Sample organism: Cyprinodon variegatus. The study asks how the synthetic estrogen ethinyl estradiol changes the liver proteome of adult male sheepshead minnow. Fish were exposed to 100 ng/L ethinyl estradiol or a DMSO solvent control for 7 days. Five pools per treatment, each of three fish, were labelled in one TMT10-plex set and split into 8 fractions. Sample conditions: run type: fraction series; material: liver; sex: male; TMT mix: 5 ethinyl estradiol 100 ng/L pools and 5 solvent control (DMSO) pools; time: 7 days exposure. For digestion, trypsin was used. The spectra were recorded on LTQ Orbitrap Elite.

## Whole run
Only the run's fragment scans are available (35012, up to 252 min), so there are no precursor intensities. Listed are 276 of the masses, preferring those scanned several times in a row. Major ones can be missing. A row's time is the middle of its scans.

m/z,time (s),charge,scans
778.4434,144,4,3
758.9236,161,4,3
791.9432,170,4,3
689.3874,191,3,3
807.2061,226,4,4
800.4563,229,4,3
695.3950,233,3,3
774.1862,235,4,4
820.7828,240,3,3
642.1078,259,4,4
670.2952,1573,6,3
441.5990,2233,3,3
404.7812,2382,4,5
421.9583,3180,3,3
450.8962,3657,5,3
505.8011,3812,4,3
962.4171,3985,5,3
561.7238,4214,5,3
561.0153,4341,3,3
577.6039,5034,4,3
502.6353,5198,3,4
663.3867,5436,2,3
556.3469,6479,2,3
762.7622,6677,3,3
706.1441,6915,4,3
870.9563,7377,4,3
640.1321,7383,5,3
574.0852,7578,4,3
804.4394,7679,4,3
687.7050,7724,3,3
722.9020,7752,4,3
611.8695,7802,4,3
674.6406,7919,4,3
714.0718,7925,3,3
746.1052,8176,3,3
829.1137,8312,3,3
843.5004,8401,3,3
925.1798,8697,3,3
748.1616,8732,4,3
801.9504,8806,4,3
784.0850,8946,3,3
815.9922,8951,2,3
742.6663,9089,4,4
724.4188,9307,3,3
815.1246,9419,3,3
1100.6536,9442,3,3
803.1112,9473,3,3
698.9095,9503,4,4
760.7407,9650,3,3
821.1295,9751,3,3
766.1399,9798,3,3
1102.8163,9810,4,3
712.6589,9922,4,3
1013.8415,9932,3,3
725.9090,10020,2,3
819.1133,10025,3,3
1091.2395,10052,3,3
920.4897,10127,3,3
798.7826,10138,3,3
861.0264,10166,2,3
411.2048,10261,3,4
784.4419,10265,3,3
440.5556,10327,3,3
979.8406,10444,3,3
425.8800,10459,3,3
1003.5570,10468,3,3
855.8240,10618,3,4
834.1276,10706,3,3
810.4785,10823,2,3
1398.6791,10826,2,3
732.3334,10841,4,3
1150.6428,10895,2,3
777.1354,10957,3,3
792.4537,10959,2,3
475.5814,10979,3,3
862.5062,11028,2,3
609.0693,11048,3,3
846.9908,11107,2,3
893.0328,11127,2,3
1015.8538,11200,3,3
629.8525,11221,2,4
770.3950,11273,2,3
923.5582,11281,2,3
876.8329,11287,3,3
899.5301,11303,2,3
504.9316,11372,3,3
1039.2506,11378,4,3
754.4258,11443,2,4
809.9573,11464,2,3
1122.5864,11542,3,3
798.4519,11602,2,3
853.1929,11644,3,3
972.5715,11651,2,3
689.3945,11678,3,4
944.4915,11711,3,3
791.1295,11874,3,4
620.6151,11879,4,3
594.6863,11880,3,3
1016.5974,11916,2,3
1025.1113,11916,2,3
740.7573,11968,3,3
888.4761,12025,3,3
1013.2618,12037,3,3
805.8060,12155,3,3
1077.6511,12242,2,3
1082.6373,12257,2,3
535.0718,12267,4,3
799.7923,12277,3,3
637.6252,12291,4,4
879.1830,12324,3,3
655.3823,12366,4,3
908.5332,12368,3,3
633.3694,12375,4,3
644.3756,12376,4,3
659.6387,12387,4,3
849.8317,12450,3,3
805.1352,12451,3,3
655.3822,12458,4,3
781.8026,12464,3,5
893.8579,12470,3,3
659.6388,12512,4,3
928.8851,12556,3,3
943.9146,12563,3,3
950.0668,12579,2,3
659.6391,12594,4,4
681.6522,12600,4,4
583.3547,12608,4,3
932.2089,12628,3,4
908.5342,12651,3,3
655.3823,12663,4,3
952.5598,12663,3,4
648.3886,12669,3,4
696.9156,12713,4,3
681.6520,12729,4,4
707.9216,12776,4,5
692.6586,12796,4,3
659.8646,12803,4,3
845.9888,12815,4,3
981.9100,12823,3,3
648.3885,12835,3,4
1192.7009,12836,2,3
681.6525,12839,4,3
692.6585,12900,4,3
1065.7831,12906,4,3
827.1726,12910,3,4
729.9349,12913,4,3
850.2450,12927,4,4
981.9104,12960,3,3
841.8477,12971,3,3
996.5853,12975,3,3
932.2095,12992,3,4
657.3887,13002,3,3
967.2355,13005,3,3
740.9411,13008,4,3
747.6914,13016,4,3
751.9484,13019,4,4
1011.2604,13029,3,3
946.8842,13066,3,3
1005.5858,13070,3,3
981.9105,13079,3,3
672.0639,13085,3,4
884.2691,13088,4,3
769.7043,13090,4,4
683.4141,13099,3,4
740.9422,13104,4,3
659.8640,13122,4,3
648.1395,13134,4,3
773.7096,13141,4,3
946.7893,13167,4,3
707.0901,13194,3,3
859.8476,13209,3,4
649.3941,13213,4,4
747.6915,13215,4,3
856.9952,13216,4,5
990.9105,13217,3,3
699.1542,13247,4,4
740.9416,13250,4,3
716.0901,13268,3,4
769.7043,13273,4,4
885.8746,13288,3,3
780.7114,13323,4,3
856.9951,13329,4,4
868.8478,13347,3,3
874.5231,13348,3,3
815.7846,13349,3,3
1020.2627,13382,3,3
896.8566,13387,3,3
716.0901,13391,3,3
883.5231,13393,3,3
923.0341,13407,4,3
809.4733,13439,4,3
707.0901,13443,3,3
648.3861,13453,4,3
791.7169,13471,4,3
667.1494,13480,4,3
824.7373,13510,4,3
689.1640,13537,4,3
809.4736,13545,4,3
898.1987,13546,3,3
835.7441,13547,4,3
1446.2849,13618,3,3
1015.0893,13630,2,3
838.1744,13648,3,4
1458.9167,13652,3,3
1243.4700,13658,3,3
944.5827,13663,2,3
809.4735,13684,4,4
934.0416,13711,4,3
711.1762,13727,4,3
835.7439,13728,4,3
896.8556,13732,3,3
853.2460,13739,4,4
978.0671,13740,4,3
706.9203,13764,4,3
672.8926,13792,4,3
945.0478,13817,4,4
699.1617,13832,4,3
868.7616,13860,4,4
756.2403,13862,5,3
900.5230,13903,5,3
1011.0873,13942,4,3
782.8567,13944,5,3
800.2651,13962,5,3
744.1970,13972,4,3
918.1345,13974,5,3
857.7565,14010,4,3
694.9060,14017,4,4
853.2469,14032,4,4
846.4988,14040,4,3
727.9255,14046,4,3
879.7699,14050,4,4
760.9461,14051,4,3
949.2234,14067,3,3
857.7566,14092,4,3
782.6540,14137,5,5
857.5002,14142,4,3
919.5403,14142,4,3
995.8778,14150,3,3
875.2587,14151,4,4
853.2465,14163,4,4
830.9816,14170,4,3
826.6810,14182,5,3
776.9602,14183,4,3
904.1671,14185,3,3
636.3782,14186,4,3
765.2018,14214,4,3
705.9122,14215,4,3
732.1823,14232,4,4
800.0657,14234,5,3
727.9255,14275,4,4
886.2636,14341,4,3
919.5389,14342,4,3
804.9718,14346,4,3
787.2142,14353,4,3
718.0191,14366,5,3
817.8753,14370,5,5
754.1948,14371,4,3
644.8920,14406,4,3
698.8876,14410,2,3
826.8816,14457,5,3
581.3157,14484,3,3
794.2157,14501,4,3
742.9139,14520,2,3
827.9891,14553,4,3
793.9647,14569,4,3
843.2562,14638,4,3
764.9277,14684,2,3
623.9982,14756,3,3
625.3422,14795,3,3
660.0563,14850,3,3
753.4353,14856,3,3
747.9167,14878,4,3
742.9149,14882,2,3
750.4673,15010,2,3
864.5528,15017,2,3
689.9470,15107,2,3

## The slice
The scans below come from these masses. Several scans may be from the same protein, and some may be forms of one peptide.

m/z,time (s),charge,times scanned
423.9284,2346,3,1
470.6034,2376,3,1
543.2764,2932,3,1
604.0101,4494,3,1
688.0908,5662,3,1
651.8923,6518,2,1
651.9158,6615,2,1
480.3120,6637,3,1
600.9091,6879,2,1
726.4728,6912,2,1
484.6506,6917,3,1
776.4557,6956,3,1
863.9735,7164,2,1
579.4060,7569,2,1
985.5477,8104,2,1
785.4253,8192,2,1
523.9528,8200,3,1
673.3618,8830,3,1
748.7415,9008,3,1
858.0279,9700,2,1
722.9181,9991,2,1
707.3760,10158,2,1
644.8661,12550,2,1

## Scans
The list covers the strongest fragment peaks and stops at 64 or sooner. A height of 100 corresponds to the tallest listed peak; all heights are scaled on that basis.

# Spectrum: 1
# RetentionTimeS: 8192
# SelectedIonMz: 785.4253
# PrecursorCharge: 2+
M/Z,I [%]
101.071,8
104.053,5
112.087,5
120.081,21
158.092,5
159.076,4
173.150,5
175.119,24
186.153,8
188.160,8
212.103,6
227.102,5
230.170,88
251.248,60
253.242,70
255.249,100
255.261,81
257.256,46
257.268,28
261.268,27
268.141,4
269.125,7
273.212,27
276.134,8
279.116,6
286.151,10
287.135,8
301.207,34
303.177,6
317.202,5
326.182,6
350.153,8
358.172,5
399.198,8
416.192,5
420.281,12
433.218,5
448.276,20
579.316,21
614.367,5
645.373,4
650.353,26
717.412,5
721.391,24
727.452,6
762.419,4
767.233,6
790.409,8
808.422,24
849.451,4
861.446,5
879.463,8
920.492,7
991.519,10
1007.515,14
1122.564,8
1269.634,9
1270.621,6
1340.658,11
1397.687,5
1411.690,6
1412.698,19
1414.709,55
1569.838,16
Candidate peptides:
1) [+229.1629]-AFMAASAQLFQR	99%
From: Hydroxymethylglutaryl-CoA synthase (A0A3Q2EHD3)
Ion assignments:
m/z 230.170: tag ion
m/z 301.207: b1
m/z 273.212: a1
m/z 650.353: b4
m/z 808.422: b6
m/z 175.119: y1
m/z 721.391: b5
m/z 579.316: b3
m/z 120.081: imm. F
m/z 448.276: b2
m/z 1569.838: precursor
m/z 1007.515: b8
m/z 420.281: a2
m/z 991.519: y9
m/z 286.151: y2-NH3
m/z 1269.634: y11
m/z 350.153: int. FMA
m/z 1122.564: y10
m/z 790.409: b6-H2O
m/z 879.463: b7
m/z 101.071: imm. Q
m/z 287.135: int. SAQ
m/z 269.125: int. SAQ-H2O
m/z 920.492: y8
m/z 303.177: y2
m/z 861.446: b7-H2O
m/z 112.087: imm. R-NH3
m/z 158.092: y1-NH3
m/z 433.218: y3-NH3
m/z 358.172: int. ASAQ
m/z 104.053: imm. M
m/z 762.419: y6
m/z 849.451: y7

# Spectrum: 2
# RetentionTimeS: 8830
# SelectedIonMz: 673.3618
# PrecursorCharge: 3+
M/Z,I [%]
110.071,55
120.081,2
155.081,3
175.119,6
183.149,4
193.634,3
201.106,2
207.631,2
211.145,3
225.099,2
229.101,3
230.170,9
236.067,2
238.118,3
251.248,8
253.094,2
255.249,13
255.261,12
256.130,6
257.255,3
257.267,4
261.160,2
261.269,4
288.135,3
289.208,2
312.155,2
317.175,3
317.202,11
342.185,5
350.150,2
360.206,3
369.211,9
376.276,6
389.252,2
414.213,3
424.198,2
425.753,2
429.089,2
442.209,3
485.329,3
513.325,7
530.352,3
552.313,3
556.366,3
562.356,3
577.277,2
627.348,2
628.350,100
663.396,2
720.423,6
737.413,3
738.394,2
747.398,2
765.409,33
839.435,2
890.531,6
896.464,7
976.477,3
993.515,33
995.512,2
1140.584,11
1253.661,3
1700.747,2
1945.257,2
Candidate peptides:
1) [+229.1629]-SPVDHLFPGTWYLTR	99%
From: Hydroxymethylglutaryl-CoA synthase (A0A3Q2EHD3)
Ion assignments:
m/z 628.350: b4
m/z 110.071: imm. H
m/z 765.409: b5
m/z 993.515: y8
m/z 317.202: b1
m/z 1140.584: y9
m/z 230.170: tag ion
m/z 513.325: b3
m/z 896.464: y7
m/z 175.119: y1
m/z 256.130: int. PGT
m/z 238.118: int. PGT-H2O
m/z 552.313: y4
m/z 1253.661: y10
m/z 155.081: int. PG
m/z 442.209: int. PGTW
m/z 485.329: a3
m/z 737.413: a5
m/z 288.135: int. TW
m/z 120.081: imm. F
m/z 261.160: int. LF
m/z 389.252: y3
m/z 225.099: int. DH-CO
m/z 289.208: a1
m/z 350.150: int. WY
m/z 747.398: b5-H2O
m/z 839.435: y6
m/z 738.394: y5
m/z 312.155: int. PVD
m/z 253.094: int. DH

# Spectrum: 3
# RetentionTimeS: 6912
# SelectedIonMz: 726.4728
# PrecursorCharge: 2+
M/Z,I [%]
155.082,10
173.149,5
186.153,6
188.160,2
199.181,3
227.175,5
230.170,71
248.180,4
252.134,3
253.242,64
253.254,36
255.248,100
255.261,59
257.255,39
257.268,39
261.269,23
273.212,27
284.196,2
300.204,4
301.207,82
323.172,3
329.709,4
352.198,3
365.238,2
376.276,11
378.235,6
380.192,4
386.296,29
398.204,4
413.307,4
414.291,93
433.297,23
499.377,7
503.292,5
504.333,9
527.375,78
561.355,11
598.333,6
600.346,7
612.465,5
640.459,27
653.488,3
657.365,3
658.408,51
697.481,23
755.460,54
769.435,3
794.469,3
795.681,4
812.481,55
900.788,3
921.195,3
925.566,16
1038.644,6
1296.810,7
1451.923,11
Candidate peptides:
1) [+229.1629]-AILLGPPGAGK[+229.1629]	99%
From: Adenylate kinase 2, mitochondrial (AK2, A0A3Q2DCP3)
Ion assignments:
m/z 414.291: b2
m/z 301.207: b1
m/z 527.375: b3
m/z 230.170: tag ion
m/z 812.481: y7
m/z 755.460: y6
m/z 658.408: y5
m/z 386.296: a2
m/z 640.459: b4
m/z 273.212: a1
m/z 433.297: y2
m/z 697.481: b5
m/z 925.566: y8
m/z 561.355: y4
m/z 376.276: y1
m/z 155.082: int. GP
m/z 504.333: y3
m/z 499.377: a3
m/z 378.235: y6^2
m/z 1038.644: y9
m/z 612.465: a4
m/z 227.175: int. IL
m/z 380.192: int. PPGAG
m/z 329.709: y5^2
m/z 252.134: int. GPP
m/z 199.181: int. IL-CO
m/z 323.172: int. PPGA
m/z 284.196: int. LLG

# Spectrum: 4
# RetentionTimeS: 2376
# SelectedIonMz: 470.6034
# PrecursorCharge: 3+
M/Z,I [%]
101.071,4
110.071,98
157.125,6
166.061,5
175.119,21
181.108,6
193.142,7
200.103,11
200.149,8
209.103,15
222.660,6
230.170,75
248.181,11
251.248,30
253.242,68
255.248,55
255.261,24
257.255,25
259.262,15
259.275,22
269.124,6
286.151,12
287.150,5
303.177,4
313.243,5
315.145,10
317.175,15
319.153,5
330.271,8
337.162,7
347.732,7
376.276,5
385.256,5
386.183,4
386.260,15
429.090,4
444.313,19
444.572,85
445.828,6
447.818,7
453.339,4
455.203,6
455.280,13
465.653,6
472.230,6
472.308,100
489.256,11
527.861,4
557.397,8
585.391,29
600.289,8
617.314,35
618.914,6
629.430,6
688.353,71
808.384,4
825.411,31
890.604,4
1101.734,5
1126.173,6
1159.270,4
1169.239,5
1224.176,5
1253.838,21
Candidate peptides:
1) NK[+229.1629]IHAQWQR	99%
From: Hydroxymethylglutaryl-CoA synthase (A0A3Q2EHD3)
Ion assignments:
m/z 472.308: b2
m/z 110.071: imm. H
m/z 230.170: tag ion
m/z 688.353: y5
m/z 617.314: y4
m/z 825.411: y6
m/z 585.391: b3
m/z 175.119: y1
m/z 444.313: a2
m/z 209.103: int. HA
m/z 455.280: b2-NH3
m/z 286.151: y2-NH3
m/z 200.103: int. AQ
m/z 489.256: y3
m/z 315.145: int. QW
m/z 600.289: y4-NH3
m/z 557.397: a3
m/z 337.162: int. HAQ
m/z 472.230: y3-NH3
m/z 181.108: int. HA-CO
m/z 287.150: int. QW-CO
m/z 303.177: y2
m/z 386.183: int. AQW
m/z 101.071: imm. Q
m/z 808.384: y6-NH3

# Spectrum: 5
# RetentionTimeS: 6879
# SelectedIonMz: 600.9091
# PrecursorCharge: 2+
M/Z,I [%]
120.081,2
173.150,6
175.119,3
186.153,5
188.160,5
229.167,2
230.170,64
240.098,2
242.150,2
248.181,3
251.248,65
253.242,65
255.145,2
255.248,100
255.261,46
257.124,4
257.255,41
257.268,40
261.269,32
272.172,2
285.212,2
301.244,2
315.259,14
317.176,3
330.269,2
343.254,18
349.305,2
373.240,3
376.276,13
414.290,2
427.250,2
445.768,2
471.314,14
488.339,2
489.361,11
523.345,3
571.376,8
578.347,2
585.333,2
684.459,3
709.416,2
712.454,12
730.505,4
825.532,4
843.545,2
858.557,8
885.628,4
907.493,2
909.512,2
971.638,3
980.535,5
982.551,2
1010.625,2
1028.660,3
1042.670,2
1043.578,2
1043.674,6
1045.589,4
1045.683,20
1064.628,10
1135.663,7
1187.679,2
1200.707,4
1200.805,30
Candidate peptides:
1) [+229.1629]-LAGQLIK[+229.1629]	20%
2) [+229.1629]-LAGQIIK[+229.1629]	20%
From: Ryanodine receptor 2b (cardiac) (A0A3Q2EAS3), if the peptide is right
Ion assignments (top candidate):
m/z 230.170: tag ion
m/z 1200.805: precursor
m/z 343.254: b1
m/z 315.259: a1
m/z 471.314: b3
m/z 376.276: y1
m/z 712.454: b5
m/z 489.361: y2
m/z 858.557: y6
m/z 730.505: y4
m/z 825.532: b6
m/z 684.459: a5
m/z 414.290: b2

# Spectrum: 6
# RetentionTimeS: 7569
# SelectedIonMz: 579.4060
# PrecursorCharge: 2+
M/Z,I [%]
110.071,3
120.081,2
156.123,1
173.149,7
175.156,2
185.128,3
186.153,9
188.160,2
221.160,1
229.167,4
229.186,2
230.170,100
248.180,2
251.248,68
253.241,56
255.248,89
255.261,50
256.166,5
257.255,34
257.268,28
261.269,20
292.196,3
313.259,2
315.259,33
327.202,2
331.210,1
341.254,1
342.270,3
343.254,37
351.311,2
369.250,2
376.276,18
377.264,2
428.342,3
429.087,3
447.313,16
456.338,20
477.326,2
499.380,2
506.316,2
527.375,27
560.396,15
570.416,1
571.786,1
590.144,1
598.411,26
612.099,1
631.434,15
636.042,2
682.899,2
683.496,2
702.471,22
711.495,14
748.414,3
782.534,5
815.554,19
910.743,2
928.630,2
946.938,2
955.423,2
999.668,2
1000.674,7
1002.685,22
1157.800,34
Candidate peptides:
1) [+229.1629]-ILAALAK[+229.1629]	98%
From: Alpha-aminoadipic semialdehyde synthase, mitochondrial (A0A3Q2FFP1)
Ion assignments:
m/z 230.170: tag ion
m/z 343.254: b1
m/z 1157.800: precursor
m/z 315.259: a1
m/z 527.375: b3
m/z 598.411: b4
m/z 702.471: y5
m/z 456.338: b2
m/z 815.554: y6
m/z 376.276: y1
m/z 447.313: y2
m/z 631.434: y4
m/z 560.396: y3
m/z 711.495: b5
m/z 256.166: int. LAA
m/z 782.534: b6
m/z 428.342: a2
m/z 499.380: a3
m/z 369.250: int. LAAL
m/z 327.202: int. AALA
m/z 570.416: a4

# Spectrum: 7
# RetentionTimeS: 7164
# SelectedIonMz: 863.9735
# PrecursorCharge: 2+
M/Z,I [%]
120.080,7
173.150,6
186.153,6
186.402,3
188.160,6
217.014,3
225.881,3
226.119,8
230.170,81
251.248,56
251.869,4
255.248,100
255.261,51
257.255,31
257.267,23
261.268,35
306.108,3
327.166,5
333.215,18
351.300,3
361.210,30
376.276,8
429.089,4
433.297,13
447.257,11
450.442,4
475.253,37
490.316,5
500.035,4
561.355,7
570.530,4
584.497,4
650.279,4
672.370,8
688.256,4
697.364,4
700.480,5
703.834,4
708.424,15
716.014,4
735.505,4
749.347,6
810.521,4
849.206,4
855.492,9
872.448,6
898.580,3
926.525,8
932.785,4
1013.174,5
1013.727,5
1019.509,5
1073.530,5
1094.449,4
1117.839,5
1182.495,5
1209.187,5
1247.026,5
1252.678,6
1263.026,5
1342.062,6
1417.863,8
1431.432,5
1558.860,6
Candidate peptides:
1) [+229.1629]-MNPQTAFFQGK[+229.1629]	99%
From: Sterol carrier protein 2b (A0A3Q2GC28)
Ion assignments:
m/z 230.170: tag ion
m/z 475.253: b2
m/z 361.210: b1
m/z 333.215: a1
m/z 708.424: y4
m/z 433.297: y2
m/z 447.257: a2
m/z 855.492: y5
m/z 376.276: y1
m/z 926.525: y6
m/z 561.355: y3
m/z 120.080: imm. F
m/z 1252.678: y9
m/z 872.448: b6
m/z 327.166: int. PQT
m/z 1019.509: b7

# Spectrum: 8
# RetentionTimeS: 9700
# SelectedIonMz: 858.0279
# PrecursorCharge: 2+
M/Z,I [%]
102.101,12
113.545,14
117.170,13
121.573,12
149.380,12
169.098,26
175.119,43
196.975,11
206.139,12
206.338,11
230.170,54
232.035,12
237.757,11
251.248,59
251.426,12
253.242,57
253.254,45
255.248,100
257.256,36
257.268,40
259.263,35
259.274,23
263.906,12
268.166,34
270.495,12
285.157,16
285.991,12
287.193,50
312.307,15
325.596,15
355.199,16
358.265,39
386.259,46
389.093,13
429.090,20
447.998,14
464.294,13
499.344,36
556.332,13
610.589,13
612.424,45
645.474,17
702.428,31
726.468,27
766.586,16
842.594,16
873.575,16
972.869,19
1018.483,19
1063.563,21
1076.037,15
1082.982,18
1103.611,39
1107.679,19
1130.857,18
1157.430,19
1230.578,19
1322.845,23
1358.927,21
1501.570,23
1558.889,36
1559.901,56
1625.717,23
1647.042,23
Candidate peptides:
1) [+229.1629]-GVLLNTVSPAVFLR	99%
From: Alpha-aminoadipic semialdehyde synthase, mitochondrial (A0A3Q2FFP1)
Ion assignments:
m/z 230.170: tag ion
m/z 287.193: b1
m/z 386.259: b2
m/z 612.424: b4
m/z 175.119: y1
m/z 358.265: a2
m/z 1103.611: y10
m/z 499.344: b3
m/z 268.166: int. PAV
m/z 702.428: y6
m/z 726.468: b5
m/z 355.199: int. VSPA

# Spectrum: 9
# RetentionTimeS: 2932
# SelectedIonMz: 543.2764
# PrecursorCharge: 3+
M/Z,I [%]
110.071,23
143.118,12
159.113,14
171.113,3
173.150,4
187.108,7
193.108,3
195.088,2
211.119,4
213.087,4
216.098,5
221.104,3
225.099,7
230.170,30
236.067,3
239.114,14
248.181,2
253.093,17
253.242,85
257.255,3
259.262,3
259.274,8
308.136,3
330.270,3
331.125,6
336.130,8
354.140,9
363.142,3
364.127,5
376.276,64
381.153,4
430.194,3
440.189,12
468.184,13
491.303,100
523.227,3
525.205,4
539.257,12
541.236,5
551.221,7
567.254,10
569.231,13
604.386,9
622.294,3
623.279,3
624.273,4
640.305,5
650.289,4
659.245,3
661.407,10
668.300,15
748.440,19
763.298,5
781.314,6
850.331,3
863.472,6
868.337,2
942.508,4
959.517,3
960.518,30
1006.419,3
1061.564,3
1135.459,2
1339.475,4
Candidate peptides:
1) VSQDHTPDSGLDK[+229.1629]	99%
From: Hydroxymethylglutaryl-CoA synthase (A0A3Q2EHD3)
Ion assignments:
m/z 491.303: y2
m/z 376.276: y1
m/z 960.518: y7
m/z 230.170: tag ion
m/z 110.071: imm. H
m/z 748.440: y5
m/z 253.093: int. DH
m/z 668.300: b6
m/z 159.113: a2
m/z 239.114: int. HT
m/z 468.184: int. SQDH
m/z 143.118: int. GL-CO
m/z 539.257: a5
m/z 567.254: b5
m/z 661.407: y4
m/z 604.386: y3
m/z 354.140: int. DHT
m/z 336.130: int. DHT-H2O
m/z 187.108: b2
m/z 225.099: int. DH-CO
m/z 863.472: y6
m/z 331.125: int. SQD
m/z 640.305: a6
m/z 216.098: int. SQ
m/z 381.153: int. QDH
m/z 213.087: int. PD
m/z 650.289: b6-H2O
m/z 211.119: int. HT-CO
m/z 942.508: y7-H2O
m/z 430.194: b4
m/z 1006.419: b10-H2O
m/z 171.113: int. GL
m/z 221.104: int. HT-H2O
m/z 1061.564: y8

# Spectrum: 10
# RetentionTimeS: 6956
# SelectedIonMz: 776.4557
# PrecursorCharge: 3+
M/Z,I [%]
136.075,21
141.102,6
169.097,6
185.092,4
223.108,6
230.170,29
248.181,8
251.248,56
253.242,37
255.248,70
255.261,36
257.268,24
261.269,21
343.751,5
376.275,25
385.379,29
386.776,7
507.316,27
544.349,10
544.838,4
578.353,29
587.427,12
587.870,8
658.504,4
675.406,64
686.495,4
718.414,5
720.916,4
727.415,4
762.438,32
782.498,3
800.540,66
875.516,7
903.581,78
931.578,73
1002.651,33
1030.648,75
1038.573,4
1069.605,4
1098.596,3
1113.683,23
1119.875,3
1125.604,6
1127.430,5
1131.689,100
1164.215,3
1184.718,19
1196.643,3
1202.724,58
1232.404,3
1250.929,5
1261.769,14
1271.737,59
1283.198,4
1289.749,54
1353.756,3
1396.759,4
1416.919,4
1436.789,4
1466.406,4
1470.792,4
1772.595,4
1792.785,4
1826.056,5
Candidate peptides:
1) [+229.1629]-K[+229.1629]VNMVTASYLSPAMK[+229.1629]	99%
From: Alpha-aminoadipic semialdehyde synthase, mitochondrial (A0A3Q2FFP1)
Ion assignments:
m/z 1131.689: b6
m/z 903.581: a4
m/z 1030.648: b5
m/z 931.578: b4
m/z 800.540: b3
m/z 675.406: y4
m/z 1271.737: b8-H2O
m/z 1202.724: b7
m/z 1289.749: b8
m/z 1002.651: a5
m/z 762.438: y5
m/z 230.170: tag ion
m/z 578.353: y3
m/z 507.316: y2
m/z 376.275: y1
m/z 1113.683: b6-H2O
m/z 136.075: imm. Y
m/z 1184.718: b7-H2O
m/z 1261.769: a8
m/z 587.427: b1
m/z 875.516: y6
m/z 141.102: int. PA-CO
m/z 169.097: int. PA
m/z 1125.604: y8
m/z 343.751: b2^2
m/z 658.504: a2
m/z 1396.759: y11
m/z 686.495: b2
m/z 1038.573: y7
m/z 185.092: int. SP
m/z 1196.643: y9

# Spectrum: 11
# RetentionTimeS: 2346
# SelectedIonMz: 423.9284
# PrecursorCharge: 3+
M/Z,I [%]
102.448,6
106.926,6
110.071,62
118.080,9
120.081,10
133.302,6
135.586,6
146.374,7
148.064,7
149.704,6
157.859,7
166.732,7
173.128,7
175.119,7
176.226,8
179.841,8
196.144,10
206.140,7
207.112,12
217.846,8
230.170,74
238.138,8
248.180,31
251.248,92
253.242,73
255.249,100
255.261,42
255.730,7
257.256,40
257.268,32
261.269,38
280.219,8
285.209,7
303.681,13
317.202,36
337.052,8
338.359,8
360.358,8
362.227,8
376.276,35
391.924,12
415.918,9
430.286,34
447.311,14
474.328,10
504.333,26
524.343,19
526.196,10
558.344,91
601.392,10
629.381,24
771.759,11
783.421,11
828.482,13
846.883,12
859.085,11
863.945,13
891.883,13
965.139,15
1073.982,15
Candidate peptides:
1) [+229.1629]-SLQAHQK[+229.1629]	85%
From: Zinc finger protein 574-like (A0A3Q2CN74)
Ion assignments:
m/z 558.344: b3
m/z 230.170: tag ion
m/z 110.071: imm. H
m/z 317.202: b1
m/z 376.276: y1
m/z 430.286: b2
m/z 504.333: y2
m/z 629.381: b4

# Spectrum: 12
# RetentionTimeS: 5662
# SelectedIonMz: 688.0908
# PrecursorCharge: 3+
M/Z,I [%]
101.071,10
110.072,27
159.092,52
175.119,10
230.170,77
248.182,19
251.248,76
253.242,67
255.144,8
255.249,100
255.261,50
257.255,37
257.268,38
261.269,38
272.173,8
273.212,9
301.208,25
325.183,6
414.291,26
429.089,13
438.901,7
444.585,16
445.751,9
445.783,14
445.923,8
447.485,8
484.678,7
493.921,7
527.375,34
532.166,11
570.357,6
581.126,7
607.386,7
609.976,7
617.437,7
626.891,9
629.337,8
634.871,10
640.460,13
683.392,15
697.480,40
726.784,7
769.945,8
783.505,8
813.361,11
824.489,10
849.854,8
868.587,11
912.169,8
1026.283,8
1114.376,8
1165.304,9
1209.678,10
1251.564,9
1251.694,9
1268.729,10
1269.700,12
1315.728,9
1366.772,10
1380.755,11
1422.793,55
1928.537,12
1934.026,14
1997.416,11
Against scan 3, the neutral mass is about 610.32 Da heavier. Recurring here: scan 3's b1, b2, b3, b4 and b5. Shifted by that mass, divided by the ion's charge: that scan's y5 to 1268.729 (y11 here), y5^2 to 634.871 (y11^2 here), y6^2 to 683.392 (y12^2 here), y7 to 1422.793 (y13 here).
Candidate peptides:
1) [+229.1629]-AILLGPPGAGK[+229.1629]GTQAPR	99%
From: Adenylate kinase 2, mitochondrial (AK2, A0A3Q2DCP3)
Ion assignments:
m/z 230.170: tag ion
m/z 1422.793: y13
m/z 697.480: b5
m/z 527.375: b3
m/z 414.291: b2
m/z 301.208: b1
m/z 683.392: y12^2
m/z 640.460: b4
m/z 634.871: y11^2
m/z 1268.729: y11
m/z 175.119: y1
m/z 101.071: imm. Q
m/z 1251.694: y11-NH3
m/z 273.212: a1
m/z 629.337: y6
m/z 255.144: y2-NH3
m/z 272.173: y2

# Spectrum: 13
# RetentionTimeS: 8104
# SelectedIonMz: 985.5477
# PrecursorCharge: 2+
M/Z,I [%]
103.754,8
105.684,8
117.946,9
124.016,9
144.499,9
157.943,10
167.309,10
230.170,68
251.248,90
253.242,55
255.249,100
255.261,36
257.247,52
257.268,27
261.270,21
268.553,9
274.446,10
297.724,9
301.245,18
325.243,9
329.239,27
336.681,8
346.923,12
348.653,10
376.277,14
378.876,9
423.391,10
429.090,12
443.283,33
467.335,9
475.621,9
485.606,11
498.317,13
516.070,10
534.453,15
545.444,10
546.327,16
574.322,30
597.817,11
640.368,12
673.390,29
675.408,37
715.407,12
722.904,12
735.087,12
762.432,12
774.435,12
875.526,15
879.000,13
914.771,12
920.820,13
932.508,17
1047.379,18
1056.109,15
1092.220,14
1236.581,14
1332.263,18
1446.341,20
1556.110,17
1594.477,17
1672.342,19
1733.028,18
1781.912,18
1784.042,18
Relative to scan 10, the neutral mass is about 357.26 Da lighter. Recurring here: that scan's y1, y4, y5 and y6. Shifted by that mass: that scan's b2 to 329.239 (b1 here), b3 to 443.283 (b2 here), b4 to 574.322 (b3 here), b5 to 673.390 (b4 here), b6 to 774.435 (b5 here).
Candidate peptides:
1) [+229.1629]-VNMVTASYLSPAMK[+229.1629]	99%
From: Alpha-aminoadipic semialdehyde synthase, mitochondrial (A0A3Q2FFP1)
Ion assignments:
m/z 230.170: tag ion
m/z 675.408: y4
m/z 443.283: b2
m/z 574.322: b3
m/z 673.390: b4
m/z 329.239: b1
m/z 301.245: a1
m/z 932.508: b7
m/z 546.327: a3
m/z 875.526: y6
m/z 376.277: y1
m/z 774.435: b5
m/z 762.432: y5

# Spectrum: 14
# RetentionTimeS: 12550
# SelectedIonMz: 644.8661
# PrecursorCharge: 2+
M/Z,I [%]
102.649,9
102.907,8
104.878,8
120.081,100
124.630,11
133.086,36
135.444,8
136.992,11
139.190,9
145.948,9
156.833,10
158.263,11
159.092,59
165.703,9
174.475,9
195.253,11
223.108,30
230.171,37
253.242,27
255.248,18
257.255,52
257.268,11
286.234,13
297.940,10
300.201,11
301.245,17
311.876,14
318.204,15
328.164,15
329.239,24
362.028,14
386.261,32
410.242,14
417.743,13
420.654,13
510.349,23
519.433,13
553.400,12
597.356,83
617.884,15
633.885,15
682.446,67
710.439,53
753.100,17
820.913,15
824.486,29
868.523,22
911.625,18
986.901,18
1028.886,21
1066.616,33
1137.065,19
Candidate peptides:
1) [+229.1629]-VGPNLWGLFG	98%
From: Cytochrome c, somatic b (A0A3Q2CAD7)
Ion assignments:
m/z 120.081: imm. F
m/z 597.356: b4
m/z 682.446: a5
m/z 159.092: imm. W
m/z 710.439: b5
m/z 230.171: tag ion
m/z 1066.616: b8
m/z 386.261: b2
m/z 223.108: y2
m/z 329.239: b1
m/z 301.245: a1

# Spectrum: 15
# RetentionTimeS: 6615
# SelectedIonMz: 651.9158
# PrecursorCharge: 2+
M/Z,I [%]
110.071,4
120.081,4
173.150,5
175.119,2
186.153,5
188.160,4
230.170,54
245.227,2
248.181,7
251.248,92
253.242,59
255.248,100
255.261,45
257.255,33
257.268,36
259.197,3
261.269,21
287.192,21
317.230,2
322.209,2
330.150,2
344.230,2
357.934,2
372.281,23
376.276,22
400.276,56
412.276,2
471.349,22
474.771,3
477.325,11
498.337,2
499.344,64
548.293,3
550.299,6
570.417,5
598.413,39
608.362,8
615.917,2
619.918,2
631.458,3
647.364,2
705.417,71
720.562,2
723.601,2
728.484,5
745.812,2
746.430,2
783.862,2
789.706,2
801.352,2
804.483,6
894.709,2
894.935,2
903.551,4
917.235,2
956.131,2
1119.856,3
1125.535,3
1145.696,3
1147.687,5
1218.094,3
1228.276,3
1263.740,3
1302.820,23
Candidate peptides:
1) [+229.1629]-GLVVPMTK[+229.1629]	99%
From: Alpha-aminoadipic semialdehyde synthase, mitochondrial (A0A3Q2FFP1)
Ion assignments:
m/z 705.417: y4
m/z 499.344: b3
m/z 400.276: b2
m/z 230.170: tag ion
m/z 598.413: b4
m/z 372.281: a2
m/z 1302.820: precursor
m/z 471.349: a3
m/z 376.276: y1
m/z 287.192: b1
m/z 477.325: y2
m/z 608.362: y3
m/z 804.483: y5
m/z 570.417: a4
m/z 903.551: y6
m/z 259.197: a1
m/z 330.150: int. PMT

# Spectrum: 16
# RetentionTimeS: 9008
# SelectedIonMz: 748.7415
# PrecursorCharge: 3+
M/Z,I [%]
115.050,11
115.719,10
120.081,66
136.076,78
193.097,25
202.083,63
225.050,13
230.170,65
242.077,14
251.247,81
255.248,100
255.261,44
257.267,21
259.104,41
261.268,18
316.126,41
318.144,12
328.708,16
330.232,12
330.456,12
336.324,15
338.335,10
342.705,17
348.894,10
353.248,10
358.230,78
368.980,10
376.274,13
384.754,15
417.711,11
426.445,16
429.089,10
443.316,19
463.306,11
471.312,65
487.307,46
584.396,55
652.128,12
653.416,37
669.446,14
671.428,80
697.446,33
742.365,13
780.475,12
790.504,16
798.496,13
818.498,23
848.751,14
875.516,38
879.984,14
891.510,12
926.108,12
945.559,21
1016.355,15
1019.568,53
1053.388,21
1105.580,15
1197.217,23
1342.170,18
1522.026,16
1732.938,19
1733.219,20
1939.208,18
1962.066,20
Candidate peptides:
1) [+229.1629]-SIGPITFC[+57.0215]FTGTGNVSK[+229.1629]	90%
From: Alpha-aminoadipic semialdehyde synthase, mitochondrial (A0A3Q2FFP1)
Ion assignments:
m/z 120.081: imm. F
m/z 230.170: tag ion
m/z 487.307: b3
m/z 697.446: b5
m/z 945.559: b7
m/z 1105.580: b8
m/z 669.446: a5
m/z 376.274: y1
m/z 798.496: b6
m/z 780.475: b6-H2O
m/z 891.510: y7
m/z 463.306: y2

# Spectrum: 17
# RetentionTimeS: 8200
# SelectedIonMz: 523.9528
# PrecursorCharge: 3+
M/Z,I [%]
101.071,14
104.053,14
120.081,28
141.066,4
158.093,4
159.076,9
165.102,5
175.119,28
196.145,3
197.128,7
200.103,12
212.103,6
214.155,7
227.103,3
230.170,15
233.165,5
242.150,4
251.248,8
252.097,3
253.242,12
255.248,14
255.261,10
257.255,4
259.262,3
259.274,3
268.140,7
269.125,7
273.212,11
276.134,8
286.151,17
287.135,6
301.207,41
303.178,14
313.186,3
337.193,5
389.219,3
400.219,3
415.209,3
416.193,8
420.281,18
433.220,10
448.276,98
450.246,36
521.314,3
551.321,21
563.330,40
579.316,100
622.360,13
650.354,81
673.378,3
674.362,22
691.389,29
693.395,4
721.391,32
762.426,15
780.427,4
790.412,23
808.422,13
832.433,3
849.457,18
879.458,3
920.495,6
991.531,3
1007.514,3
Same neutral mass as scan 1, at another charge and at about the same time. Shared peaks include scan 1's b7, b8, y1, y2, y6, y7, y8 and y9.
Candidate peptides:
1) [+229.1629]-AFMAASAQLFQR	99%
From: Hydroxymethylglutaryl-CoA synthase (A0A3Q2EHD3)
Ion assignments:
m/z 579.316: b3
m/z 448.276: b2
m/z 650.354: b4
m/z 301.207: b1
m/z 563.330: y4
m/z 450.246: y3
m/z 721.391: b5
m/z 691.389: y5
m/z 175.119: y1
m/z 120.081: imm. F
m/z 790.412: b6-H2O
m/z 674.362: y5-NH3
m/z 551.321: a3
m/z 849.457: y7
m/z 420.281: a2
m/z 286.151: y2-NH3
m/z 762.426: y6
m/z 230.170: tag ion
m/z 104.053: imm. M
m/z 303.178: y2
m/z 101.071: imm. Q
m/z 808.422: b6
m/z 622.360: a4
m/z 200.103: int. AQ
m/z 273.212: a1
m/z 433.220: y3-NH3
m/z 159.076: int. AS
m/z 276.134: int. FQ
m/z 214.155: int. QL-CO
m/z 269.125: int. SAQ-H2O
m/z 920.495: y8
m/z 287.135: int. SAQ
m/z 780.427: a6
m/z 693.395: a5
m/z 242.150: int. QL
m/z 158.093: y1-NH3
m/z 141.066: int. AS-H2O
m/z 991.531: y9
m/z 879.458: b7
m/z 1007.514: b8
m/z 313.186: int. AQL
m/z 832.433: y7-NH3
m/z 389.219: int. QLF
m/z 400.219: int. SAQL

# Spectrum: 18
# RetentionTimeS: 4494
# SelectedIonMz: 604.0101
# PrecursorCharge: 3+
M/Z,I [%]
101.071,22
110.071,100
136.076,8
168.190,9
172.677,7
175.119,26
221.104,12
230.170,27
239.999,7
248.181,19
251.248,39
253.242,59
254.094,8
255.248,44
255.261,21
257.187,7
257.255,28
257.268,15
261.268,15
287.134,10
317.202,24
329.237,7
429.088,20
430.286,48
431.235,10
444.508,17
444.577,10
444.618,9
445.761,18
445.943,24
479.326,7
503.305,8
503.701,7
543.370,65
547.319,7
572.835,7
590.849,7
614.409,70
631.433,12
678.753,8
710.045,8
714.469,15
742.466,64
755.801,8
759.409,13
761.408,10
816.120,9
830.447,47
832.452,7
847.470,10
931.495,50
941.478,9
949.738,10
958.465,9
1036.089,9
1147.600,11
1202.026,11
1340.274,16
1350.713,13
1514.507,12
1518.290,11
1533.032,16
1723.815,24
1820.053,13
Candidate peptides:
1) [+229.1629]-SLIAQHTASQLAGQR	99%
From: Hydroxymethylglutaryl-CoA synthase (A0A3Q2EHD3)
Ion assignments:
m/z 110.071: imm. H
m/z 614.409: b4
m/z 543.370: b3
m/z 742.466: b5
m/z 931.495: y9
m/z 430.286: b2
m/z 830.447: y8
m/z 230.170: tag ion
m/z 175.119: y1
m/z 317.202: b1
m/z 101.071: imm. Q
m/z 714.469: a5
m/z 759.409: y7
m/z 287.134: int. ASQ
m/z 431.235: y4

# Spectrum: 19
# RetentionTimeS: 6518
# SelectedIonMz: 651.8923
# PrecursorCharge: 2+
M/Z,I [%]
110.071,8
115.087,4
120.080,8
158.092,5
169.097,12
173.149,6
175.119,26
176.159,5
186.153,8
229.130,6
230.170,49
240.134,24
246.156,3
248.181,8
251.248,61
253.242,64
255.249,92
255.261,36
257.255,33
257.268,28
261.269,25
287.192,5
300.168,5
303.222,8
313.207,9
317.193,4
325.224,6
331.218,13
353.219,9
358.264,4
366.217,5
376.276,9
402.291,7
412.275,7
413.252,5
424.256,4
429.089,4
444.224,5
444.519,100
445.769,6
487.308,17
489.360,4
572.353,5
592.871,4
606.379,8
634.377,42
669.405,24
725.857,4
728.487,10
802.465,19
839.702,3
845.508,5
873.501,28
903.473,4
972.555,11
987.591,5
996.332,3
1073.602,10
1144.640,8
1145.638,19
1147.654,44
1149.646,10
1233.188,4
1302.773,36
Candidate peptides:
1) [+229.1629]-TVGFPAAIAAR	99%
From: Alpha-aminoadipic semialdehyde synthase, mitochondrial (A0A3Q2FFP1)
Ion assignments:
m/z 230.170: tag ion
m/z 634.377: b4
m/z 1302.773: precursor
m/z 873.501: b7
m/z 175.119: y1
m/z 669.405: y7
m/z 240.134: int. PAA
m/z 802.465: b6
m/z 487.308: b3
m/z 331.218: b1
m/z 972.555: y10
m/z 353.219: int. PAAI
m/z 303.222: a1
m/z 120.080: imm. F
m/z 606.379: a4
m/z 412.275: b2-H2O
m/z 402.291: a2
m/z 229.130: y2-NH3
m/z 572.353: y6
m/z 300.168: y3-NH3
m/z 845.508: a7
m/z 158.092: y1-NH3
m/z 413.252: y4-NH3
m/z 424.256: int. PAAIA
m/z 317.193: y3
m/z 246.156: y2

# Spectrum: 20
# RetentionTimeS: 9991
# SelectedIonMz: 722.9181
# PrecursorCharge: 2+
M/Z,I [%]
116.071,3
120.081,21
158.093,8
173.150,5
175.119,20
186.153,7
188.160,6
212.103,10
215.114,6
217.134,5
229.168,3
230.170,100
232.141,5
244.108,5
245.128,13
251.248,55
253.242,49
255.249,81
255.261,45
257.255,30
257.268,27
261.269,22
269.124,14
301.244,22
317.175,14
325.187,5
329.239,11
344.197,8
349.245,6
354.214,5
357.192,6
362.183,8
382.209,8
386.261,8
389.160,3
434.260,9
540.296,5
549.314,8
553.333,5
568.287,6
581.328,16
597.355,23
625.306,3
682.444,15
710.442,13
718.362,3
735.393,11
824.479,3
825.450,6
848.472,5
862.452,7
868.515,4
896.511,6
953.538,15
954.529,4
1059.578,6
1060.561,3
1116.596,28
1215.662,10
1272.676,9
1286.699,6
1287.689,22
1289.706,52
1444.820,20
Compared with scan 14, this peptide measures about 156.10 Da heavier. The peaks in common include scan 14's b1, b2, b4 and b5.
Candidate peptides:
1) [+229.1629]-VGPNLWGLFGR	99%
From: Cytochrome c, somatic b (A0A3Q2CAD7)
Ion assignments:
m/z 230.170: tag ion
m/z 1116.596: y10
m/z 597.355: b4
m/z 301.244: a1
m/z 120.081: imm. F
m/z 175.119: y1
m/z 1444.820: precursor
m/z 953.538: b7
m/z 682.444: a5
m/z 269.124: int. GPN
m/z 710.442: b5
m/z 329.239: b1
m/z 735.393: y6
m/z 382.209: int. GPNL
m/z 549.314: y5
m/z 362.183: y3-NH3
m/z 386.261: b2
m/z 158.093: y1-NH3
m/z 1059.578: y9
m/z 357.192: int. LWG
m/z 215.114: y2-NH3
m/z 568.287: int. PNLWG
m/z 325.187: int. PNL
m/z 232.141: y2
m/z 848.472: y7
m/z 718.362: y6-NH3

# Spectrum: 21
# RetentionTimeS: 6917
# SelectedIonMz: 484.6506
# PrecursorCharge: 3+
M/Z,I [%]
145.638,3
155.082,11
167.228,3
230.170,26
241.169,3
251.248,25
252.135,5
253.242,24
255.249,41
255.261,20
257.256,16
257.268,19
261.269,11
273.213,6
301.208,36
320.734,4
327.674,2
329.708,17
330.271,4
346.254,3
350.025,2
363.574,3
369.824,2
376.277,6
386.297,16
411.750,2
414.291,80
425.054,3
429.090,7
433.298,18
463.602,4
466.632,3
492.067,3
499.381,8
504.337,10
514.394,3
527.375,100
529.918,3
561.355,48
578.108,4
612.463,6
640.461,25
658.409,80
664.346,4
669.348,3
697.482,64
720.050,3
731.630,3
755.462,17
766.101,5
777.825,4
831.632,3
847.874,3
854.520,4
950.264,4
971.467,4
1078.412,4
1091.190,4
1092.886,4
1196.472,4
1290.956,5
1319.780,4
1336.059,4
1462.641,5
The same neutral mass as scan 3, at another charge and at about the same time. Shared peaks include that scan's b5, y1, y2, y3, y4, y5, y5^2 and y6.
Candidate peptides:
1) [+229.1629]-AILLGPPGAGK[+229.1629]	99%
From: Adenylate kinase 2, mitochondrial (AK2, A0A3Q2DCP3)
Ion assignments:
m/z 527.375: b3
m/z 658.409: y5
m/z 414.291: b2
m/z 697.482: b5
m/z 561.355: y4
m/z 301.208: b1
m/z 230.170: tag ion
m/z 640.461: b4
m/z 433.298: y2
m/z 329.708: y5^2
m/z 755.462: y6
m/z 386.297: a2
m/z 155.082: int. GP
m/z 504.337: y3
m/z 499.381: a3
m/z 612.463: a4
m/z 273.213: a1
m/z 376.277: y1
m/z 252.135: int. GPP

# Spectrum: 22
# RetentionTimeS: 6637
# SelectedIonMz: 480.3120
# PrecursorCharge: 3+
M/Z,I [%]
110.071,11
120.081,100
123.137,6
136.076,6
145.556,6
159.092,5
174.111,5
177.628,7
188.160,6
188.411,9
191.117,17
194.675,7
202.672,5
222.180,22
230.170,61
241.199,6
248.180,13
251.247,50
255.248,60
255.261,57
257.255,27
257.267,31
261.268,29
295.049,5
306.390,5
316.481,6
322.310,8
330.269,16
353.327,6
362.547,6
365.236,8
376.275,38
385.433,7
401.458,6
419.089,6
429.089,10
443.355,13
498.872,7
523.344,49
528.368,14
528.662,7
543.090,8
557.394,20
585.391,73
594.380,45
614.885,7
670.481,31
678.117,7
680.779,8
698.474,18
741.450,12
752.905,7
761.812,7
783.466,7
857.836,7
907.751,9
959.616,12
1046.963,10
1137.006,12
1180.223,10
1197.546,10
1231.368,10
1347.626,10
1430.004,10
Candidate peptides:
1) K[+229.1629]IGGIFAFK[+229.1629]	90%
2) [+229.1629]-KIGGIFAFK[+229.1629]	5%
From: Sterol carrier protein 2b (A0A3Q2GC28)
Ion assignments (top candidate):
m/z 120.081: imm. F
m/z 585.391: b4
m/z 230.170: tag ion
m/z 523.344: y2
m/z 594.380: y3
m/z 376.275: y1
m/z 670.481: a5
m/z 557.394: a4
m/z 698.474: b5
m/z 330.269: a1
m/z 528.368: b3
m/z 443.355: a2
m/z 741.450: y4

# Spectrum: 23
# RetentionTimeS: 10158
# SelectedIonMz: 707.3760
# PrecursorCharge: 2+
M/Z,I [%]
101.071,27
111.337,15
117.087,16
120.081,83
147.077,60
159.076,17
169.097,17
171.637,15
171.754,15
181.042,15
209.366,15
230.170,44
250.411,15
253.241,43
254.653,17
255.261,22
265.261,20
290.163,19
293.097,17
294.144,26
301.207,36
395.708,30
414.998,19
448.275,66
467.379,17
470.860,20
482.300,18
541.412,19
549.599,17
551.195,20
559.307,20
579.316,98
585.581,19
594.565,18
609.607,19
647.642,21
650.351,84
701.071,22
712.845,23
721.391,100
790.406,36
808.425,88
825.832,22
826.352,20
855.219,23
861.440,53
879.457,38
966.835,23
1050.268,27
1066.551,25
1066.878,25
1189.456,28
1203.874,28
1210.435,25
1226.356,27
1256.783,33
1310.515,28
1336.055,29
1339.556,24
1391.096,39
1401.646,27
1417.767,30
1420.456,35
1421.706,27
Against scan 1, the neutral mass is about 156.10 Da lighter. The peaks in common include scan 1's b1, b2, b3, b4, b5, b6 and b7. Moved by the same mass: that scan's y2 to 147.077 (y1 here).
Candidate peptides:
1) [+229.1629]-AFMAASAQLFQ	99%
From: Hydroxymethylglutaryl-CoA synthase (A0A3Q2EHD3)
Ion assignments:
m/z 721.391: b5
m/z 579.316: b3
m/z 808.425: b6
m/z 650.351: b4
m/z 120.081: imm. F
m/z 448.275: b2
m/z 147.077: y1
m/z 861.440: b7-H2O
m/z 230.170: tag ion
m/z 879.457: b7
m/z 790.406: b6-H2O
m/z 301.207: b1
m/z 101.071: imm. Q
m/z 294.144: y2

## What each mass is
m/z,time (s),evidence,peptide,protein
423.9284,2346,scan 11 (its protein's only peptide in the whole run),[+229.1629]-SLQAHQK[+229.1629],Zinc finger protein 574-like (A0A3Q2CN74) (rests on one peptide)
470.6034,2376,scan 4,NK[+229.1629]IHAQWQR,Hydroxymethylglutaryl-CoA synthase (A0A3Q2EHD3)
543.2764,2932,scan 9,VSQDHTPDSGLDK[+229.1629],Hydroxymethylglutaryl-CoA synthase (A0A3Q2EHD3)
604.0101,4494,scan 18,[+229.1629]-SLIAQHTASQLAGQR,Hydroxymethylglutaryl-CoA synthase (A0A3Q2EHD3)
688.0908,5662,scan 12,[+229.1629]-AILLGPPGAGK[+229.1629]GTQAPR,AK2
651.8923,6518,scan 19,[+229.1629]-TVGFPAAIAAR,"Alpha-aminoadipic semialdehyde synthase, mitochondrial (A0A3Q2FFP1)"
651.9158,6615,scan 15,[+229.1629]-GLVVPMTK[+229.1629],"Alpha-aminoadipic semialdehyde synthase, mitochondrial (A0A3Q2FFP1)"
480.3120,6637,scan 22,K[+229.1629]IGGIFAFK[+229.1629] (site uncertain),Sterol carrier protein 2b (A0A3Q2GC28)
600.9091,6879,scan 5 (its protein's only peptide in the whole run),[+229.1629]-LAGQLIK[+229.1629] (only a guess),"Ryanodine receptor 2b (cardiac) (A0A3Q2EAS3), if the peptide is right (rests on one peptide)"
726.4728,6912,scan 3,[+229.1629]-AILLGPPGAGK[+229.1629],AK2
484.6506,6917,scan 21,[+229.1629]-AILLGPPGAGK[+229.1629],AK2
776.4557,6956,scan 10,[+229.1629]-K[+229.1629]VNMVTASYLSPAMK[+229.1629],"Alpha-aminoadipic semialdehyde synthase, mitochondrial (A0A3Q2FFP1)"
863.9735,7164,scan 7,[+229.1629]-MNPQTAFFQGK[+229.1629],Sterol carrier protein 2b (A0A3Q2GC28)
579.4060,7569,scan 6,[+229.1629]-ILAALAK[+229.1629],"Alpha-aminoadipic semialdehyde synthase, mitochondrial (A0A3Q2FFP1)"
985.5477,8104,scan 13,[+229.1629]-VNMVTASYLSPAMK[+229.1629],"Alpha-aminoadipic semialdehyde synthase, mitochondrial (A0A3Q2FFP1)"
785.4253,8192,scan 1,[+229.1629]-AFMAASAQLFQR,Hydroxymethylglutaryl-CoA synthase (A0A3Q2EHD3)
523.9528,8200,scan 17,[+229.1629]-AFMAASAQLFQR,Hydroxymethylglutaryl-CoA synthase (A0A3Q2EHD3)
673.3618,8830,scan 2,[+229.1629]-SPVDHLFPGTWYLTR,Hydroxymethylglutaryl-CoA synthase (A0A3Q2EHD3)
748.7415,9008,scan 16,[+229.1629]-SIGPITFC[+57.0215]FTGTGNVSK[+229.1629],"Alpha-aminoadipic semialdehyde synthase, mitochondrial (A0A3Q2FFP1)"
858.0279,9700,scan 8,[+229.1629]-GVLLNTVSPAVFLR,"Alpha-aminoadipic semialdehyde synthase, mitochondrial (A0A3Q2FFP1)"
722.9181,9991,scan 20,[+229.1629]-VGPNLWGLFGR,"Cytochrome c, somatic b (A0A3Q2CAD7)"
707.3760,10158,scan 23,[+229.1629]-AFMAASAQLFQ,Hydroxymethylglutaryl-CoA synthase (A0A3Q2EHD3)
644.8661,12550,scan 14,[+229.1629]-VGPNLWGLFG,"Cytochrome c, somatic b (A0A3Q2CAD7)"

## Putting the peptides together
- Scans 1, 2, 4, 9, 17, 18 and 23: 6 peptides of Hydroxymethylglutaryl-CoA synthase (A0A3Q2EHD3). These scans cover residues 277-285, 358-369, 395-409, 428-440 and 483-497 of its 554 residues.
- Scans 3, 12 and 21: 2 peptides of Adenylate kinase 2, mitochondrial (AK2, A0A3Q2DCP3). These scans cover residues 20-36 of its 243 residues.
- Scans 6, 8, 10, 13, 15, 16 and 19: 7 peptides of Alpha-aminoadipic semialdehyde synthase, mitochondrial (A0A3Q2FFP1). These scans cover residues 163-179, 521-535, 607-620, 765-771, 824-834 and 845-852 of its 877 residues.
- Scans 7 and 22: 2 peptides of Sterol carrier protein 2b (A0A3Q2GC28). These scans cover residues 39-47 and 97-107 of its 132 residues.
- Scans 14 and 20: 2 peptides of Cytochrome c, somatic b (A0A3Q2CAD7). These scans cover residues 31-41 of its 106 residues.